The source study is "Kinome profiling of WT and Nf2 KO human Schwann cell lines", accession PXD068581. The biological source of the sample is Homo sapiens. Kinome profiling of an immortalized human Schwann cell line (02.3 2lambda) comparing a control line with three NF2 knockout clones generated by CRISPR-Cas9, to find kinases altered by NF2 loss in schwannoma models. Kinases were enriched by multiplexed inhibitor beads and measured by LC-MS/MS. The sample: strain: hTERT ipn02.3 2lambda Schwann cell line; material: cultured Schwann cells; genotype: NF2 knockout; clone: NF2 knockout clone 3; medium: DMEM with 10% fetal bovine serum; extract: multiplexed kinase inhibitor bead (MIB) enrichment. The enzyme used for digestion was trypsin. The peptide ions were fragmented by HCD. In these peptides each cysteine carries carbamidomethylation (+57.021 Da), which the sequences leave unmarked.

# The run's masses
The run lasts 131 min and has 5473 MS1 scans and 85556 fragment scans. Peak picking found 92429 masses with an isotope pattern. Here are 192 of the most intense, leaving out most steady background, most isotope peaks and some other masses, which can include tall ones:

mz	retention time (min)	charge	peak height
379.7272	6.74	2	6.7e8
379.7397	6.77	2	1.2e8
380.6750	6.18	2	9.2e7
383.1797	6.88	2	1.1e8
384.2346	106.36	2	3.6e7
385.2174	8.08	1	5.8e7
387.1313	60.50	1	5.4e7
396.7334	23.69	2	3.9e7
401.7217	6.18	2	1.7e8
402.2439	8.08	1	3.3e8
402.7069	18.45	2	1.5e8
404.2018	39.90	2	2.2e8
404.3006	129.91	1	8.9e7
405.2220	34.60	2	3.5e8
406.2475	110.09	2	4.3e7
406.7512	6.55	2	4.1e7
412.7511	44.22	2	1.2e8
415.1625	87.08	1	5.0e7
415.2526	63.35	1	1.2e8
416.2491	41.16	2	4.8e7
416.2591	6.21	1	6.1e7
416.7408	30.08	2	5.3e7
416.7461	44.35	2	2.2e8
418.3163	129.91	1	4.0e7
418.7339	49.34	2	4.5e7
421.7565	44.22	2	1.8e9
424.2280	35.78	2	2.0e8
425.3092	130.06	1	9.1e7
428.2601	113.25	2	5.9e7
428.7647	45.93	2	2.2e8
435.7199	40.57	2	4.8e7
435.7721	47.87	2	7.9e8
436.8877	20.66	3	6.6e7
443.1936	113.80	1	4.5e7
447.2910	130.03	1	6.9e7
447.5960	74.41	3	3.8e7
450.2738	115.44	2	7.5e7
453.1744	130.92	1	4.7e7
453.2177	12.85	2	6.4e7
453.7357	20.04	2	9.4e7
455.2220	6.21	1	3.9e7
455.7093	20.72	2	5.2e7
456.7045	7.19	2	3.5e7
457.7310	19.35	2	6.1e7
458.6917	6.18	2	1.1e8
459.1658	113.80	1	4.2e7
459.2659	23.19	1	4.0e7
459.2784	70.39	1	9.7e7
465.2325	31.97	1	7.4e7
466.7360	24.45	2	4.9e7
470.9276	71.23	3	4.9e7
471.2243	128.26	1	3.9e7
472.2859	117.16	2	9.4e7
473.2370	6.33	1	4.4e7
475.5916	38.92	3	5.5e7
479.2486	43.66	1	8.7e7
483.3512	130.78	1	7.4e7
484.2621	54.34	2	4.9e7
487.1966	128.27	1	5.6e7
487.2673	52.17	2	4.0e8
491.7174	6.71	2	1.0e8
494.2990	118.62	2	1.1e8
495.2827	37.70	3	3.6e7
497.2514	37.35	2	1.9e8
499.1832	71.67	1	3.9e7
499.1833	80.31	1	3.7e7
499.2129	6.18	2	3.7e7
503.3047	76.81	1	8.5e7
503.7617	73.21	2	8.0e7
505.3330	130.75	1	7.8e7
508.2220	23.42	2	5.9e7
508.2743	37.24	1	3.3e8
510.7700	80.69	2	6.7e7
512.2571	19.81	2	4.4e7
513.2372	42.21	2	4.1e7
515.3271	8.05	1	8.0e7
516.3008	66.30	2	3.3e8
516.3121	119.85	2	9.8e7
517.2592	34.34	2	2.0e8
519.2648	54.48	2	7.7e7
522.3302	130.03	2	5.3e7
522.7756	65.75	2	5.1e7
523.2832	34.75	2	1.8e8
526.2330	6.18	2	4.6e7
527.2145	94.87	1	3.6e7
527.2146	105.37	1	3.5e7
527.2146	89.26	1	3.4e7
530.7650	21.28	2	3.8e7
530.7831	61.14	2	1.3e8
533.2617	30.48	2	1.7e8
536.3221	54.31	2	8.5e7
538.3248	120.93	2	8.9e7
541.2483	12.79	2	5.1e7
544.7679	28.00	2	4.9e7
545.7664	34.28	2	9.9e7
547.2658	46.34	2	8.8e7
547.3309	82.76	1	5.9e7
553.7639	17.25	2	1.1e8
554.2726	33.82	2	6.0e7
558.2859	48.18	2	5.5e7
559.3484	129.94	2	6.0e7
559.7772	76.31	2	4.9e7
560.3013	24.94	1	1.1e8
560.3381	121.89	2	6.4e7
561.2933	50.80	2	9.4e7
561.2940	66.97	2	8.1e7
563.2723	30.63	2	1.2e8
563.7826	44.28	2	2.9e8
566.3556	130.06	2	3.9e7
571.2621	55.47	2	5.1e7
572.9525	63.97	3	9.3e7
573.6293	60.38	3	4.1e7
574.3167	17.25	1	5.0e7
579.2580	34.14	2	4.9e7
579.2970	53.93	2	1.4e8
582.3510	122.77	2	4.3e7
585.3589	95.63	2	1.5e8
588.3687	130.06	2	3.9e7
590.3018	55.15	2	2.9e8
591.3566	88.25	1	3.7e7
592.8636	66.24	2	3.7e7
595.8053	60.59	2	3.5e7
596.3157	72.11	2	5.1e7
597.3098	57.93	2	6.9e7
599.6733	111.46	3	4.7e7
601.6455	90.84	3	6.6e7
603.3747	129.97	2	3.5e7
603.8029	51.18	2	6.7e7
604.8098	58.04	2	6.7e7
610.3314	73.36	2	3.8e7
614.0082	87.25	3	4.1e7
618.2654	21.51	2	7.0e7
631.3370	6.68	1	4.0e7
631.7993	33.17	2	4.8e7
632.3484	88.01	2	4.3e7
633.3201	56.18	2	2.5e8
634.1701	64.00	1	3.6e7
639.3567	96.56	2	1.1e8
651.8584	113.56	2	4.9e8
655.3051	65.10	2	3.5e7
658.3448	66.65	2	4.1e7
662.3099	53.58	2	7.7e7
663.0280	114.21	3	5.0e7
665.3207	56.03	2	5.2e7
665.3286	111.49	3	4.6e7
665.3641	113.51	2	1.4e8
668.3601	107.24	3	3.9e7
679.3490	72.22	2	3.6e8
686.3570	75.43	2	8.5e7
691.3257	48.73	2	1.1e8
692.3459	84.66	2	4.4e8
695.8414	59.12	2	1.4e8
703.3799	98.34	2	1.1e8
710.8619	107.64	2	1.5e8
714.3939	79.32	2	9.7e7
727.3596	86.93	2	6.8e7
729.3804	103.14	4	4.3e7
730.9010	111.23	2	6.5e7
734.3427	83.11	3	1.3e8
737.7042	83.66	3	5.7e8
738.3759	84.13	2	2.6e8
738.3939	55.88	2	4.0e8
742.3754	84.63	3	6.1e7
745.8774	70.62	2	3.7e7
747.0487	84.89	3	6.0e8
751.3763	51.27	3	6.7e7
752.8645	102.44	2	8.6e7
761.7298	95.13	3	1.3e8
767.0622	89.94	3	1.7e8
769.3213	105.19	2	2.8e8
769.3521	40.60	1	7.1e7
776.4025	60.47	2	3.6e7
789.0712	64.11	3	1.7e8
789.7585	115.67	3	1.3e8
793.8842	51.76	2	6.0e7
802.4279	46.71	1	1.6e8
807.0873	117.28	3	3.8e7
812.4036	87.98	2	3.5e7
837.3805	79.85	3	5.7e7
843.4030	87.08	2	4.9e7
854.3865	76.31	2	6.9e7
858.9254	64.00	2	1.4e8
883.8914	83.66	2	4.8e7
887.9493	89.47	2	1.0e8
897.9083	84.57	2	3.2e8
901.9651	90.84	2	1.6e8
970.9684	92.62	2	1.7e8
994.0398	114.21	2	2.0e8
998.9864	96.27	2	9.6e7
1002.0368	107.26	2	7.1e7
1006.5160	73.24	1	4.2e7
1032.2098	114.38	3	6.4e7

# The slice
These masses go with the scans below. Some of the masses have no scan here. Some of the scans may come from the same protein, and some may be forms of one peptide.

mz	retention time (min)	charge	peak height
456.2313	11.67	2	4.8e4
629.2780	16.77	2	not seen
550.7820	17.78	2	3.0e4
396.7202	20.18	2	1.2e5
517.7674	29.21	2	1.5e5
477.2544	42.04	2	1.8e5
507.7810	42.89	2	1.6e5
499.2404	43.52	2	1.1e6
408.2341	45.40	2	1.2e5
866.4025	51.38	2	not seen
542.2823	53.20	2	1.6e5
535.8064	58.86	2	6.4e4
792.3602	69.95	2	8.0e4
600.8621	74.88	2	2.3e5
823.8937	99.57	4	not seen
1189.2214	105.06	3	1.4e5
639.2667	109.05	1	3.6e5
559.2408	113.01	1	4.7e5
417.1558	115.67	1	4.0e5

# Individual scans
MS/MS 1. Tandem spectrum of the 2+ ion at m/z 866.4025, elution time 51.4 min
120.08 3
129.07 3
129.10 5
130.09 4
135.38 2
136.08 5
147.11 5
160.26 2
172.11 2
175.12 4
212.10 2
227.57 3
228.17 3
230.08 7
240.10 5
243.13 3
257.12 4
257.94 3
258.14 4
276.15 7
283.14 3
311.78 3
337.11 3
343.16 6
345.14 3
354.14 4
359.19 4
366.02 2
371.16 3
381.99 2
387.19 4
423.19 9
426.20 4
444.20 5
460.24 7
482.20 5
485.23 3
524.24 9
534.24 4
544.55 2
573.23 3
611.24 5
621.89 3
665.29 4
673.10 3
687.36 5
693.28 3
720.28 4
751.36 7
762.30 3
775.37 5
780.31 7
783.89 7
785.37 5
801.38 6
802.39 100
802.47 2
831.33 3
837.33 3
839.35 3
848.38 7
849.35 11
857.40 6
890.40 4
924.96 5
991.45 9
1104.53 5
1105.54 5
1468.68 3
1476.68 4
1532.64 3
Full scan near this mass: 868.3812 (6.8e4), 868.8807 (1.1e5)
Matched peaks: y1-H2O = 129.10; y1-NH3 = 130.09; y1 = 147.11; b2-NH3 = 240.10; int(EI) = 243.13; b2 = 257.12; y2-H2O = 258.14; y2 = 276.15; b3-NH3 = 354.14; b3 = 371.16; y3-H2O = 387.19; b4-NH3 = 482.20; int(NQEI) = 485.23; y4 = 534.24; b5-NH3 = 611.24; y6 = 775.37; precursor-H2O++ = 857.40; y7 = 890.40; y8 = 991.45; y9 = 1104.53; y9 M+1 = 1105.54
Rank 1: QQNQEITDQLEEEK [0.99]
Source protein: Golgin subfamily A member 2 (GOLGA2, Q08379)

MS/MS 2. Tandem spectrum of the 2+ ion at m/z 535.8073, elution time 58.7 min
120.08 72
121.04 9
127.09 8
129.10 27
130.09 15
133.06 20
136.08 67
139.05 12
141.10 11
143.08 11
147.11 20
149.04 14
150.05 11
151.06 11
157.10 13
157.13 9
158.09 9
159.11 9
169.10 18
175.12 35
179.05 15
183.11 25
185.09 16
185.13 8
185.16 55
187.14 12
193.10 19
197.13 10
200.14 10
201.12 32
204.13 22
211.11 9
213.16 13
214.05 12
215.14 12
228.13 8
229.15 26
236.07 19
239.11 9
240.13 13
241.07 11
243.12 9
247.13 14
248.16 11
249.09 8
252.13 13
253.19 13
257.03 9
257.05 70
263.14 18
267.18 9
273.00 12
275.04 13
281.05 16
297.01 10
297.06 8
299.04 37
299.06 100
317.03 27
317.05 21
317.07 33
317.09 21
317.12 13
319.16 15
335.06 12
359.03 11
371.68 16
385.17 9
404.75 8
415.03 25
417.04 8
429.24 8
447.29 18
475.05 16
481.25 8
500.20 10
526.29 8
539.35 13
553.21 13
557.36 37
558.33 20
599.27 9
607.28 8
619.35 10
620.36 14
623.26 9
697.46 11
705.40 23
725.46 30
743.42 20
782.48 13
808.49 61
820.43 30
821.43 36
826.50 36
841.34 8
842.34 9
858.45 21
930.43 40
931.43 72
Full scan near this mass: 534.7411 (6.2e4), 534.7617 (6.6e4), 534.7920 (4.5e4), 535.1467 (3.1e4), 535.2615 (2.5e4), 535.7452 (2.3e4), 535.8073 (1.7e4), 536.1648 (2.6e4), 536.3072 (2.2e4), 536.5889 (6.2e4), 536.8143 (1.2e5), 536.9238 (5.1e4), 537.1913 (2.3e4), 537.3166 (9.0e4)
Matched peaks: y1-H2O = 129.10; y1-NH3 = 130.09; y1 = 147.11; a2 = 185.16; b2 = 213.16; y7 = 743.42; y8 = 858.45
Rank 1: LVDPDTAVLK [0.35] or something unlisted [0.65]
Source protein: Glycogen synthase kinase-3 alpha (GSK3A, P49840), if the peptide is right

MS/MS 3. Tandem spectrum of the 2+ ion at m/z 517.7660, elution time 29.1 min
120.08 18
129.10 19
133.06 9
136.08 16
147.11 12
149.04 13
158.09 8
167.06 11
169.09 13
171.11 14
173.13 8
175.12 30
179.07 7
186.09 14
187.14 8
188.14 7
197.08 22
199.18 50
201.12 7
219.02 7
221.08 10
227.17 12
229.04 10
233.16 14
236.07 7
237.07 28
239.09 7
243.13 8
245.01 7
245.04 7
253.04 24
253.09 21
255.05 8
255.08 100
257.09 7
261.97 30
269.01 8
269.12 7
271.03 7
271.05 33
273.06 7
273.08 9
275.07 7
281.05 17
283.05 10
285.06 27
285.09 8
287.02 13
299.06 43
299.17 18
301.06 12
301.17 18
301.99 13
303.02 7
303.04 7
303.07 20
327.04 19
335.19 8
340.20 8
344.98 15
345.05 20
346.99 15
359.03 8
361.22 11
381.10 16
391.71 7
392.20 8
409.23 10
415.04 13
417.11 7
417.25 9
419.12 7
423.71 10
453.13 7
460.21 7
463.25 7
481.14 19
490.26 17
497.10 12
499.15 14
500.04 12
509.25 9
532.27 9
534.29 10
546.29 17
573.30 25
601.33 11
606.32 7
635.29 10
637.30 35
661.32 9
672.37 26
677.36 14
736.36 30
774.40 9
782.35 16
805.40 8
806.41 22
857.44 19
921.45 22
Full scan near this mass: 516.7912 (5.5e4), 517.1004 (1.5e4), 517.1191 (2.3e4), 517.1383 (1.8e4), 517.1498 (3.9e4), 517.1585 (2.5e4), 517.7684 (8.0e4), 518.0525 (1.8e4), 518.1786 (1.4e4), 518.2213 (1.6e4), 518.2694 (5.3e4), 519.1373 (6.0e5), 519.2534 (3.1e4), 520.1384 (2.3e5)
Matched peaks: y1-NH3 = 158.09; b2 = 171.11; y1 = 175.12; b3 = 299.17; y3 = 361.22; y7-H2O++ = 423.71; y4 = 490.26; precursor-NH3++ = 509.25; y5-CH4SO = 573.30; y5 = 637.30; y6-CH4SO = 672.37; y6 = 736.36; y8-CH4SO = 857.44; y8 = 921.45
Rank 1: LGQVM(ox)ESVR [0.90]
Source protein: Golgin subfamily A member 2 (GOLGA2, Q08379)

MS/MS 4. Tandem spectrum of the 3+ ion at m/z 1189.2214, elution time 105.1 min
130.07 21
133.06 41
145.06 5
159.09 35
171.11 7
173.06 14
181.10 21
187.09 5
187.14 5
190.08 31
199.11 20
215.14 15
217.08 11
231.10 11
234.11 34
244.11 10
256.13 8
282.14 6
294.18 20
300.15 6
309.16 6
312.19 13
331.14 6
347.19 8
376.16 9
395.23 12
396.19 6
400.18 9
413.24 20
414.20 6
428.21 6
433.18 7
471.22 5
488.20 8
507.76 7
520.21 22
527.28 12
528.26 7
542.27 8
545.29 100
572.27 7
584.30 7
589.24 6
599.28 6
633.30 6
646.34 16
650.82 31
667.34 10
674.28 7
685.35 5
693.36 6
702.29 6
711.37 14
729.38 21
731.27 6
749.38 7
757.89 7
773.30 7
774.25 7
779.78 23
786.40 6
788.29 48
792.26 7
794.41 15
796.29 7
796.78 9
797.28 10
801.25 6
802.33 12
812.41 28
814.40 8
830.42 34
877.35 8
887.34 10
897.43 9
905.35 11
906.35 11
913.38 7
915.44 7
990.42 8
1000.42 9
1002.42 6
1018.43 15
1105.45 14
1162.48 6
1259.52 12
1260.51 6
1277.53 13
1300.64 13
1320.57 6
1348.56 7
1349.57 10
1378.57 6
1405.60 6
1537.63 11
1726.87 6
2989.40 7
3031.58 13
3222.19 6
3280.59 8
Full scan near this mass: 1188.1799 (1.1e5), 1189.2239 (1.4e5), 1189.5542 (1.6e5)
Matched peaks: y1 = 133.06; Imm-W = 159.09; y2-NH3 = 217.08; y2 = 234.11; b3 = 256.13; int(TPT-H2O) = 282.14; int(LTP-H2O) = 294.18; int(TPT) = 300.15; int(LTP) = 312.19; y3 = 347.19; b5-H2O = 396.19; int(PSSQ) = 400.18; int(TLTP) = 413.24; b5 = 414.20; int(PAGTT) = 428.21; int(PSSQA) = 471.22; int(PTSSD) = 488.20; y5-H2O = 527.28; y5-NH3 = 528.26; y5 = 545.29; int(PSSQAL) = 584.30; y6 = 646.34; int(PTSSDW) = 674.28; b8-H2O = 711.37; b8 = 729.38; b9-H2O = 812.41; b9 = 830.42; y9-H2O = 915.44; b14 = 1300.64
Rank 1: SPAGTTTLTPSSQALTETPTSSDWQSTDATPTLTN [0.90]
Source protein: Glycogen synthase kinase-3 alpha (GSK3A, P49840)

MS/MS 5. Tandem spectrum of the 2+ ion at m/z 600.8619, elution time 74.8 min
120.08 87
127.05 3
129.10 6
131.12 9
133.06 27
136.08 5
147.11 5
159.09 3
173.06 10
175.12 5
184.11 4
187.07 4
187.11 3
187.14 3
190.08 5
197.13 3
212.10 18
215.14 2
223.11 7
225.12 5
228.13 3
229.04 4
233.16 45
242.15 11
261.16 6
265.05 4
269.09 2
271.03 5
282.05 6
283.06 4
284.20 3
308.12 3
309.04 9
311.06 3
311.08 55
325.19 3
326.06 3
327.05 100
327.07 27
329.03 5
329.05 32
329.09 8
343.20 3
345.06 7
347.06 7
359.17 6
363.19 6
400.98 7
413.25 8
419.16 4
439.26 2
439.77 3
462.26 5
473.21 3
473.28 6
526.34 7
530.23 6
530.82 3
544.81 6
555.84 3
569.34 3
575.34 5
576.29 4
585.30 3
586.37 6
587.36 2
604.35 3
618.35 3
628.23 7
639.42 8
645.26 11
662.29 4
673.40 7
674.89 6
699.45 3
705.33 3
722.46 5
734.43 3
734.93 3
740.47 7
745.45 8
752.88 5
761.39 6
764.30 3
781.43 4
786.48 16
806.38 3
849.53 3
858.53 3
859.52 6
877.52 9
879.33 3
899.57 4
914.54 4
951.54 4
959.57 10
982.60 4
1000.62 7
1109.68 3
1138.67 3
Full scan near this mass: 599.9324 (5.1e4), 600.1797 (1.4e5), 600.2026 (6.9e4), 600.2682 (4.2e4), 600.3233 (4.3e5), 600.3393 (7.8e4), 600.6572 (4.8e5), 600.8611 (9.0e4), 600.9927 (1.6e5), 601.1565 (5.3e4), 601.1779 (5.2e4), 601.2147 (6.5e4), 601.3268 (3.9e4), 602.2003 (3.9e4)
Matched peaks: y1-H2O = 129.10; y1 = 147.11; b2-NH3 = 225.12; b2 = 242.15; b3-H2O = 325.19; b3 = 343.20; y3 = 363.19; y4 = 462.26; y5 = 575.34; y7 = 745.45; y8 = 858.53; y9 = 959.57
Rank 1: IQTIGILVSEK [0.85] or something unlisted [0.15]
Source protein: Golgin subfamily A member 2 (GOLGA2, Q08379)

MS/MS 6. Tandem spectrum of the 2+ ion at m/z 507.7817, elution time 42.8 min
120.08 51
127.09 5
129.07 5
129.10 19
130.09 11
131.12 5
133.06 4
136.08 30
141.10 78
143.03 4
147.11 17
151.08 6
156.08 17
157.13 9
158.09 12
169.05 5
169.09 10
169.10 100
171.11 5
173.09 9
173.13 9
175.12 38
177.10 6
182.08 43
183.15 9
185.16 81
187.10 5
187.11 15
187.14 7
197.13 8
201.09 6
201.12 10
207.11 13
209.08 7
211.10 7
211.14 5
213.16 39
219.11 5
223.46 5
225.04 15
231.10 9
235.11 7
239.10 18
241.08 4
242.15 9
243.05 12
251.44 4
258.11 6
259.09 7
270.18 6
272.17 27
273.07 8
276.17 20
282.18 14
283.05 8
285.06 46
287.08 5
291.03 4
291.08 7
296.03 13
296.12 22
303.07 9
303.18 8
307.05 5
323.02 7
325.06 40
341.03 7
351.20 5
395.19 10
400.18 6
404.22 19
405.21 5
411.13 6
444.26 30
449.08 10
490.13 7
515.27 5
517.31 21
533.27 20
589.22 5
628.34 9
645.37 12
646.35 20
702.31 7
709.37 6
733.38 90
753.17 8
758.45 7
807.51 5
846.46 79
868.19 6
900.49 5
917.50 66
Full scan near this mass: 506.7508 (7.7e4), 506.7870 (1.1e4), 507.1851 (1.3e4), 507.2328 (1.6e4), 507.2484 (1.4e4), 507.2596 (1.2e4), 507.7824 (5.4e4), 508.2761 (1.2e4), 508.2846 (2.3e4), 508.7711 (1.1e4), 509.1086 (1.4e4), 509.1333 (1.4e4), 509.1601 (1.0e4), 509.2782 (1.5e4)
Matched peaks: a2 = 141.10; y1-NH3 = 158.09; b2 = 169.10; y1 = 175.12; y2 = 276.17; b3 = 282.18; b4-H2O = 351.20; y3 = 405.21; y4 = 533.27; y5-H2O = 628.34; y5 = 646.35; y6 = 733.38; y7 = 846.46; y8 = 917.50
Rank 1: PALSLQETR [0.99]
Source protein: Mitogen-activated protein kinase kinase kinase 2 (MAP3K2, Q9Y2U5)

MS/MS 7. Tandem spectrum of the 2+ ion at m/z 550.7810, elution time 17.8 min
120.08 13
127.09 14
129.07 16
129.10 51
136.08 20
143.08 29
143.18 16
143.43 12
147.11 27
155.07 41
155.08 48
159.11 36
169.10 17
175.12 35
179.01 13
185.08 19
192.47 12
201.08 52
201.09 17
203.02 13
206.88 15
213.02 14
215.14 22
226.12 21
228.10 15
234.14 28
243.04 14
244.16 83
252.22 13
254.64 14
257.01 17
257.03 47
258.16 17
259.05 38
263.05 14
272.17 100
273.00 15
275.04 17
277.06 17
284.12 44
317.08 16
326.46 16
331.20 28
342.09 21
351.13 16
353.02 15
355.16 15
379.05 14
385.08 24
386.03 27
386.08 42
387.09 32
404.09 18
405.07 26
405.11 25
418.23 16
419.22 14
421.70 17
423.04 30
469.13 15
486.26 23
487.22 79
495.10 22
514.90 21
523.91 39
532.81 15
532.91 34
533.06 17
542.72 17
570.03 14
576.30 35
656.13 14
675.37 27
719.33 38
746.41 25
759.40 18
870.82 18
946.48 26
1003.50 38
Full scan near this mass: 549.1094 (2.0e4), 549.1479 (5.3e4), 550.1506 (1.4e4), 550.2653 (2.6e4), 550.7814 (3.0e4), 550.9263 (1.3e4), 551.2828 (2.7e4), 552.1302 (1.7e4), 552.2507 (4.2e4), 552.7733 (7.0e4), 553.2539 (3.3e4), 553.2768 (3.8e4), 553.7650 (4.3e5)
Matched peaks: a2 = 127.09; y1-H2O = 129.10; y1 = 147.11; b2 = 155.08; y2 = 234.14; b3 = 284.12; y3 = 331.20; b4 = 355.16; y4 = 418.23; y6 = 576.30; y7 = 675.37; y8 = 746.41; y10 = 946.48; y11 = 1003.50
Rank 1: PGEAAVASSPSK [0.99]
Source protein: Myristoylated alanine-rich C-kinase substrate (MARCKS, P29966)

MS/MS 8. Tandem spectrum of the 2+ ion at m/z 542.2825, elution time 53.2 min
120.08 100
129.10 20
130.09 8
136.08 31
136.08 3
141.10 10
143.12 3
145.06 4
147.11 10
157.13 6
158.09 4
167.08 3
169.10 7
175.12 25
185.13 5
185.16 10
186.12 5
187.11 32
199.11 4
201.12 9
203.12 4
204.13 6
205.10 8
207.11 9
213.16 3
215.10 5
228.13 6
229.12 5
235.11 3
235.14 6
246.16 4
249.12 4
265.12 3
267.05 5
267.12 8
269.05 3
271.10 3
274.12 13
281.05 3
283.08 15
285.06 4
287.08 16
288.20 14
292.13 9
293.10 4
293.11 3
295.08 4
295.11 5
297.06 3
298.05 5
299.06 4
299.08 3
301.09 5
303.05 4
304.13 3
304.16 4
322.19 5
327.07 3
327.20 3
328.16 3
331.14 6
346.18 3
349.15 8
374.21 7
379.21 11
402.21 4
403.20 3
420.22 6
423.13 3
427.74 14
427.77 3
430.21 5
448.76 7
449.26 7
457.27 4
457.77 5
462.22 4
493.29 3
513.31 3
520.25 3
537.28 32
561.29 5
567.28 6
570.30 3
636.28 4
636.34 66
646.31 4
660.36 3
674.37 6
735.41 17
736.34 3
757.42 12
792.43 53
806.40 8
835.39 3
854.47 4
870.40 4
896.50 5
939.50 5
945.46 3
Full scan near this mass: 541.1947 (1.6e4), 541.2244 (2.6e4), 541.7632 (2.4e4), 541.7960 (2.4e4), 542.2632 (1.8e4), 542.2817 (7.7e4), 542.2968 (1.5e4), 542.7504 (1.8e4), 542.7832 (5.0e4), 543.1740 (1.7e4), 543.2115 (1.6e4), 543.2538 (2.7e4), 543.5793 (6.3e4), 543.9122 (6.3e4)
Matched peaks: Imm-F = 120.08; Imm-Y = 136.08; b2 = 145.06; y1-NH3 = 158.09; y1 = 175.12; int(FG) = 205.10; int(SF-CO) = 207.11; int(SF) = 235.11; y2 = 246.16; b3-H2O = 274.12; b3 = 292.13; int(FGV) = 304.16; b4-H2O = 331.14; b4 = 349.15; y3 = 374.21; b5-H2O = 430.21; y4-NH3 = 520.25; y4 = 537.28; y5 = 636.34; y6 = 735.41; y7 = 792.43; y8 = 939.50
Rank 1: GSFGVVYQAR [0.99]
Source protein: Glycogen synthase kinase-3 alpha (GSK3A, P49840)

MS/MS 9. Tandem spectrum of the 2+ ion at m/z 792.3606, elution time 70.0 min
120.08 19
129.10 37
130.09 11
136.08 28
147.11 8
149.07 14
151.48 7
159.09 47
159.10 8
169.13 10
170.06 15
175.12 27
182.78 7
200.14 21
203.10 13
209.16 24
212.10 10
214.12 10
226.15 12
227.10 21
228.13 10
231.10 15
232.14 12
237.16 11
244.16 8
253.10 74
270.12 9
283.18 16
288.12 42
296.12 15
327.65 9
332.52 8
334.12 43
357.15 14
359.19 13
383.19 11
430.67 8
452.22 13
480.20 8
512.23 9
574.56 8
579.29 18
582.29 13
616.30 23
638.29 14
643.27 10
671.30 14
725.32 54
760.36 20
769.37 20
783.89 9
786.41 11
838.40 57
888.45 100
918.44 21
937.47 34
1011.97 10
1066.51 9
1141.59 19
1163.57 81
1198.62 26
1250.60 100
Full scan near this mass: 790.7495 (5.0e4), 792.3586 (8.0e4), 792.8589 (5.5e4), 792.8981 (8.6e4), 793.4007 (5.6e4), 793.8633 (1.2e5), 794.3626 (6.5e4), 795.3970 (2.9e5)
Matched peaks: Imm-Y = 136.08; Imm-W = 159.09; y1 = 175.12; y2 = 232.14; b2-CH4SO = 270.12; b2 = 334.12; b3-CH4SO = 357.15; y4 = 452.22; y11++ = 582.29; y6 = 638.29; y7 = 725.32; precursor-CH4SO++ = 760.36; y8 = 838.40; y9 = 937.47; y10 = 1066.51; y11 = 1163.57; y12 = 1250.60
Rank 1: WM(ox)SPEVISGEGYGR [0.99]
Source protein: Mitogen-activated protein kinase kinase kinase 2 (MAP3K2, Q9Y2U5) (or a close relative)

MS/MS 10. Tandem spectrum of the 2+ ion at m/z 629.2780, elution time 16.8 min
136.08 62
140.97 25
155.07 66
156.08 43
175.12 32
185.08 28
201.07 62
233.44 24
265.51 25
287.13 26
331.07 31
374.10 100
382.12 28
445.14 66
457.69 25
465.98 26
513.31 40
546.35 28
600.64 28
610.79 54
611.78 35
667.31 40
Matched peaks: no assignments
Rank 1: unassigned

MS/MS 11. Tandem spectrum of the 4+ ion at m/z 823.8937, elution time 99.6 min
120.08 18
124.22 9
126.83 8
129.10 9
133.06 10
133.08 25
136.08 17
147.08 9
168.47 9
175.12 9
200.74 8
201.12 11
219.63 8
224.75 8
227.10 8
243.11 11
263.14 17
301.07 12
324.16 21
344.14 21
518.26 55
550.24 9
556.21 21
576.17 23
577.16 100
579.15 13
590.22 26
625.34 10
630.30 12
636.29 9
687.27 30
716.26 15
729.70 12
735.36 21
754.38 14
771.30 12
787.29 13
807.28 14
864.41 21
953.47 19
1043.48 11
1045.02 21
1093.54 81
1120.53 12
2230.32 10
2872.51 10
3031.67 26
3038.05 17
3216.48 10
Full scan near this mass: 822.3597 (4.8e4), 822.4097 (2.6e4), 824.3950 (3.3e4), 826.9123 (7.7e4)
Matched peaks: y1 = 175.12; b2 = 243.11; int(EPP) = 324.16; int(PPPPE) = 518.26; b5 = 590.22; y5 = 625.34; b6 = 687.27; y6 = 754.38; y8 = 953.47; b10-CH4SO = 1043.48; y19++ = 1045.02; y20++ = 1093.54
Rank 1: NQM(ox)AEPPPPEPPAGPSEVEQQLQAEAEHLR [0.90]
Source protein: Golgin subfamily A member 2 (GOLGA2, Q08379)

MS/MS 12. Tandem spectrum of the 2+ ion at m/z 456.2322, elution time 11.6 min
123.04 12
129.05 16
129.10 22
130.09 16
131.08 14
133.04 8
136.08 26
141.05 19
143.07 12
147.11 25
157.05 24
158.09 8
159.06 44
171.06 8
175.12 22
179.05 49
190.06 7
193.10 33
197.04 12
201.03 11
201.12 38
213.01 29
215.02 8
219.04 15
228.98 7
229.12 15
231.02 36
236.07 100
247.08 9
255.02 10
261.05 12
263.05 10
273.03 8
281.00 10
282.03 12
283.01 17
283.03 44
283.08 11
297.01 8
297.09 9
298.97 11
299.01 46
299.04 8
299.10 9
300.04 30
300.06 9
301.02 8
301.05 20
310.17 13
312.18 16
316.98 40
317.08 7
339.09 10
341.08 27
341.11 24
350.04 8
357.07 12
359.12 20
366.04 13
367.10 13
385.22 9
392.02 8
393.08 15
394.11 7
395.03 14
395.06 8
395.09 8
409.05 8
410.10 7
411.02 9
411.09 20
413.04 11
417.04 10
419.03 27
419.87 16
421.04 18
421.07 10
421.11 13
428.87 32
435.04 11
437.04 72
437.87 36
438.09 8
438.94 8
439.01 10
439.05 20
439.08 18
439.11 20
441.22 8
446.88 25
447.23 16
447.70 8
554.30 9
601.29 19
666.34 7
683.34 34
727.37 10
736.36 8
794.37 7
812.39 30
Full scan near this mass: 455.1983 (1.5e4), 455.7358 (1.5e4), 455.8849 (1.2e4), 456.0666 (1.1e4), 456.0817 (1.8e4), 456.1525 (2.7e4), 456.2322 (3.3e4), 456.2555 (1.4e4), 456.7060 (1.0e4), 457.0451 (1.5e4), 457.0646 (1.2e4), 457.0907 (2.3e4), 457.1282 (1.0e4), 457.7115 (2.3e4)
Matched peaks: y1-NH3 = 158.09; y1 = 175.12; a2 = 201.12; b2 = 229.12; y2 = 312.18; y3 = 441.22; precursor-H2O++ = 447.23; y4 = 554.30; y5 = 683.34; y6-H2O = 794.37; y6 = 812.39
Rank 1: VEELEHR [0.90]
Source protein: Golgin subfamily A member 2 (GOLGA2, Q08379)

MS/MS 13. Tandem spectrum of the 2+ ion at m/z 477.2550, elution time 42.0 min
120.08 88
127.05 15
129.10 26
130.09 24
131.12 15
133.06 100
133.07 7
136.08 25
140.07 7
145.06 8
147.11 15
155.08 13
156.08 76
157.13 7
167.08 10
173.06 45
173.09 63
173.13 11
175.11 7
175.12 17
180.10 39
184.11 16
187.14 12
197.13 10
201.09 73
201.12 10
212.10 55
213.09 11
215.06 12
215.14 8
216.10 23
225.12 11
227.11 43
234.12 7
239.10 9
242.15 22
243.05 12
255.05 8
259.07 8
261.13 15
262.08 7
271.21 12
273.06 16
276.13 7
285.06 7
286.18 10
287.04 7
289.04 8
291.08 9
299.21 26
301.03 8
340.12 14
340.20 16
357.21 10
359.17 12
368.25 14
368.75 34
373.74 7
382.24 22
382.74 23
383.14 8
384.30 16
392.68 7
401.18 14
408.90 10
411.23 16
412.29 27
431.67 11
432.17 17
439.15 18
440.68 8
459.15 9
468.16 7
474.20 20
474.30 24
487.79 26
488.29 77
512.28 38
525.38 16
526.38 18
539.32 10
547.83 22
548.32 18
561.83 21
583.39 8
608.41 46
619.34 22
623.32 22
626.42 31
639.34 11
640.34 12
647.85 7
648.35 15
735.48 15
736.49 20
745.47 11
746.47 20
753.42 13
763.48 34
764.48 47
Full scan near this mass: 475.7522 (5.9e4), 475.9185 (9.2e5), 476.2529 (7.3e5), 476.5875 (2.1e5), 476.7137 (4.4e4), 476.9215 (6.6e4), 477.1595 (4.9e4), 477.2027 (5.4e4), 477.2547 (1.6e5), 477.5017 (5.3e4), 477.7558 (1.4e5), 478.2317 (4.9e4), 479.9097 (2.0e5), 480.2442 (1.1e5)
Matched peaks: y1 = 156.08; a2 = 173.09; b2 = 201.09; y2 = 227.11; a3 = 286.18; y3 = 340.20; y4 = 411.23; y5 = 512.28; y6-NH3 = 623.32; y6 = 640.34; y7 = 753.42
Rank 1: AELQTALAH [0.99]
Source protein: Golgin subfamily A member 2 (GOLGA2, Q08379)

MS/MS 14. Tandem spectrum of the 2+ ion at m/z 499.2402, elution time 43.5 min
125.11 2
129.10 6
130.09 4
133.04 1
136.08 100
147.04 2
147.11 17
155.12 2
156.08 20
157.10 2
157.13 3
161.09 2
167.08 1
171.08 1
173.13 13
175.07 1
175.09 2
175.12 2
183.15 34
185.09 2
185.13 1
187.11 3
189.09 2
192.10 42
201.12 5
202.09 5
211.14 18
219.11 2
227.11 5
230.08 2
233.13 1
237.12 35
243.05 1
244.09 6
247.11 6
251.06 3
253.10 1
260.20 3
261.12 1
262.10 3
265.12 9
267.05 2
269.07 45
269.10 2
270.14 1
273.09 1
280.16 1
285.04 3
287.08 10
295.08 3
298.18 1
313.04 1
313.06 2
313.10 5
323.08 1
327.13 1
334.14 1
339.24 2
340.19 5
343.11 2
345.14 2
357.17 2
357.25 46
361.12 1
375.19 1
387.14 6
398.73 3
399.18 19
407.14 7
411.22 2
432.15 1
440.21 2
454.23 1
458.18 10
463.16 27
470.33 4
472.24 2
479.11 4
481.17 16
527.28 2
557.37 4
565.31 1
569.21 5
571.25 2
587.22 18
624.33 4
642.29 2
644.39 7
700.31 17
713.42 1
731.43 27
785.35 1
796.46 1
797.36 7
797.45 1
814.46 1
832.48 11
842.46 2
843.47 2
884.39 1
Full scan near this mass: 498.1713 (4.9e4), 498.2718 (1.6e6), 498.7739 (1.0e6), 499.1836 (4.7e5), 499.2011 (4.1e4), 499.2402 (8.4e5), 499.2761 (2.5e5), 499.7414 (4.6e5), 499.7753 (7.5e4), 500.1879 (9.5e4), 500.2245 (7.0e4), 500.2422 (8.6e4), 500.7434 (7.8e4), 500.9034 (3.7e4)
Matched peaks: Imm-C(cam) = 133.04; y1 = 156.08; a2 = 173.13; b2 = 201.12; y2 = 227.11; b3-H2O = 280.16; b3 = 298.18; y3 = 387.14; y7++ = 399.18; y4 = 458.18; y5-H2O = 569.21; y5 = 587.22; y6 = 700.31; y7 = 797.36; y8 = 884.39
Rank 1: LSPLEACAH [0.99]
Source protein: Glycogen synthase kinase-3 alpha (GSK3A, P49840)

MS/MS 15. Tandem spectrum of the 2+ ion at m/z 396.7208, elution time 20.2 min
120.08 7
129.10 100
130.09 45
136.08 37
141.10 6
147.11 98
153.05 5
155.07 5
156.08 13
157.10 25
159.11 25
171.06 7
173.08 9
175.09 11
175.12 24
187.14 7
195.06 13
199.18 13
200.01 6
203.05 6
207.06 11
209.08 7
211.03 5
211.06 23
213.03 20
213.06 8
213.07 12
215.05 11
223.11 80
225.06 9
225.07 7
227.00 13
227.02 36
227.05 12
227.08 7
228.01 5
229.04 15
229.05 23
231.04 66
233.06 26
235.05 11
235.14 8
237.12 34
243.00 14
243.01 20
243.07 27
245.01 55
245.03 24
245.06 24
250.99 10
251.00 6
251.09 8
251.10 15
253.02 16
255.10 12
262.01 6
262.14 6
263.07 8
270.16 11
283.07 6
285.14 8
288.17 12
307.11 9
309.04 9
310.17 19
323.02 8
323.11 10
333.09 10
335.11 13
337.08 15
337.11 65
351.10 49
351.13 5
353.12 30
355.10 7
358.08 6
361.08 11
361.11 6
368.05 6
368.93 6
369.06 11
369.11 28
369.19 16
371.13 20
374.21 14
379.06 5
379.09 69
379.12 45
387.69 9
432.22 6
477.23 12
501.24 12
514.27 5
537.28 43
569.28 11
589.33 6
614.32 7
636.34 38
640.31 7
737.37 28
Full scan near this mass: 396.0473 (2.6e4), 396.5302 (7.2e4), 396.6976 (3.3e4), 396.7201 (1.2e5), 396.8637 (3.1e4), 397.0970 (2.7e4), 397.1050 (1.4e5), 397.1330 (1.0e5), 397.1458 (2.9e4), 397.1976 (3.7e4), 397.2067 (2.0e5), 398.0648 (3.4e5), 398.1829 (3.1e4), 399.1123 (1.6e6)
Matched peaks: a2 = 129.10; Imm-Y = 136.08; b2 = 157.10; y1 = 175.12; y3 = 374.21; y4 = 537.28; y5 = 636.34
Rank 1: GVVYQAR [0.30] or something unlisted [0.70]
Source protein: Glycogen synthase kinase-3 alpha (GSK3A, P49840), if the peptide is right

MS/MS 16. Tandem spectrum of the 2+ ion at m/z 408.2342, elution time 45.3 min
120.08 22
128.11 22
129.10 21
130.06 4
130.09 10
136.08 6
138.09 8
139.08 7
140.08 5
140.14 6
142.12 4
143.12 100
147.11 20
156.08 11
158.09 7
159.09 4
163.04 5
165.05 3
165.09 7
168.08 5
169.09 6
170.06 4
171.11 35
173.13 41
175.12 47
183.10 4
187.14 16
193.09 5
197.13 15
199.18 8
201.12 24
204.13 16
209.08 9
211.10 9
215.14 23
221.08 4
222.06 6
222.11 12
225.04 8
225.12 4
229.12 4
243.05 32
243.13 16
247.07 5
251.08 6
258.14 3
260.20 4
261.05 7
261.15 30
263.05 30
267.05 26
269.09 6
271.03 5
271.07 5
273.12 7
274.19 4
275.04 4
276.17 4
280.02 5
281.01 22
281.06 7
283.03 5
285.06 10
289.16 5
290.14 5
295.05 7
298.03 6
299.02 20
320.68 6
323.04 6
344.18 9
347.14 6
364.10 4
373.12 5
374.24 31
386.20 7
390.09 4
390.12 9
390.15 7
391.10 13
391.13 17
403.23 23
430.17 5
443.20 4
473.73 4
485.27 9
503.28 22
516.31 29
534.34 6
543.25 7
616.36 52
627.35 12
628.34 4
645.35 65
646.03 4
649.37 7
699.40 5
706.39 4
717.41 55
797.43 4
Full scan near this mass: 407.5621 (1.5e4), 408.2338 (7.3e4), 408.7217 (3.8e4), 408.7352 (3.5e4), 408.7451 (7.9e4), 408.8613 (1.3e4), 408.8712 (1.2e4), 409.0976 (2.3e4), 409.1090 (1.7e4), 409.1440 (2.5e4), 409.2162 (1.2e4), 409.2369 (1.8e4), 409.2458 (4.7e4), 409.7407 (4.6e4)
Matched peaks: a2 = 143.12; y1-NH3 = 158.09; b2 = 171.11; y1 = 175.12; y2-NH3 = 273.12; y2 = 290.14; y3-NH3 = 386.20; y3 = 403.23; y4 = 516.31; y5-H2O = 627.35; y5 = 645.35
Rank 1: AVELLDR [0.98]
Source protein: Mitogen-activated protein kinase kinase kinase 2 (MAP3K2, Q9Y2U5)

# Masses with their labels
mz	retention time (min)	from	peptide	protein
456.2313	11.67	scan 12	VEELEHR	GOLGA2
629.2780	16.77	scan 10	unknown	-
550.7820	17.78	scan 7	PGEAAVASSPSK	MARCKS
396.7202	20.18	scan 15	GVVYQAR (only a guess)	GSK3A, if the peptide is right
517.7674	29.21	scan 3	LGQVM(ox)ESVR	GOLGA2
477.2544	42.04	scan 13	AELQTALAH	GOLGA2
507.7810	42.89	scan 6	PALSLQETR	MAP3K2
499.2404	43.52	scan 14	LSPLEACAH	GSK3A
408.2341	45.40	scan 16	AVELLDR	MAP3K2
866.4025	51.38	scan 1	QQNQEITDQLEEEK	GOLGA2
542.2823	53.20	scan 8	GSFGVVYQAR	GSK3A
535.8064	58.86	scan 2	LVDPDTAVLK (only a guess)	GSK3A, if the peptide is right
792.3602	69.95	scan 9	WM(ox)SPEVISGEGYGR	MAP3K2 (or a close relative)
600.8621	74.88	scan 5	IQTIGILVSEK	GOLGA2
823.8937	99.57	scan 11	NQM(ox)AEPPPPEPPAGPSEVEQQLQAEAEHLR	GOLGA2
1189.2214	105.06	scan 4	SPAGTTTLTPSSQALTETPTSSDWQSTDATPTLTN	GSK3A
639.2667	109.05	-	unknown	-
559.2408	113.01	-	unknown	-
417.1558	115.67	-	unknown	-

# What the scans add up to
- Scans 1, 3, 5, 11, 12 and 13: 6 peptides of Golgin subfamily A member 2 (GOLGA2, Q08379). These scans cover residues 189-202, 220-239, 379-387, 444-473 and 826-832 of its 1002 residues.
- Scans 4, 8 and 14: 3 peptides of Glycogen synthase kinase-3 alpha (GSK3A, P49840). These scans cover residues 128-137, 392-400 and 447-481 of its 483 residues. Scans 2 and 15 may belong here too.
- Scans 6, 9 and 16: 3 peptides of Mitogen-activated protein kinase kinase kinase 2 (MAP3K2, Q9Y2U5). These scans cover residues 23-31, 102-108 and 527-540 of its 619 residues. 1 of the peptides could also come from a close relative.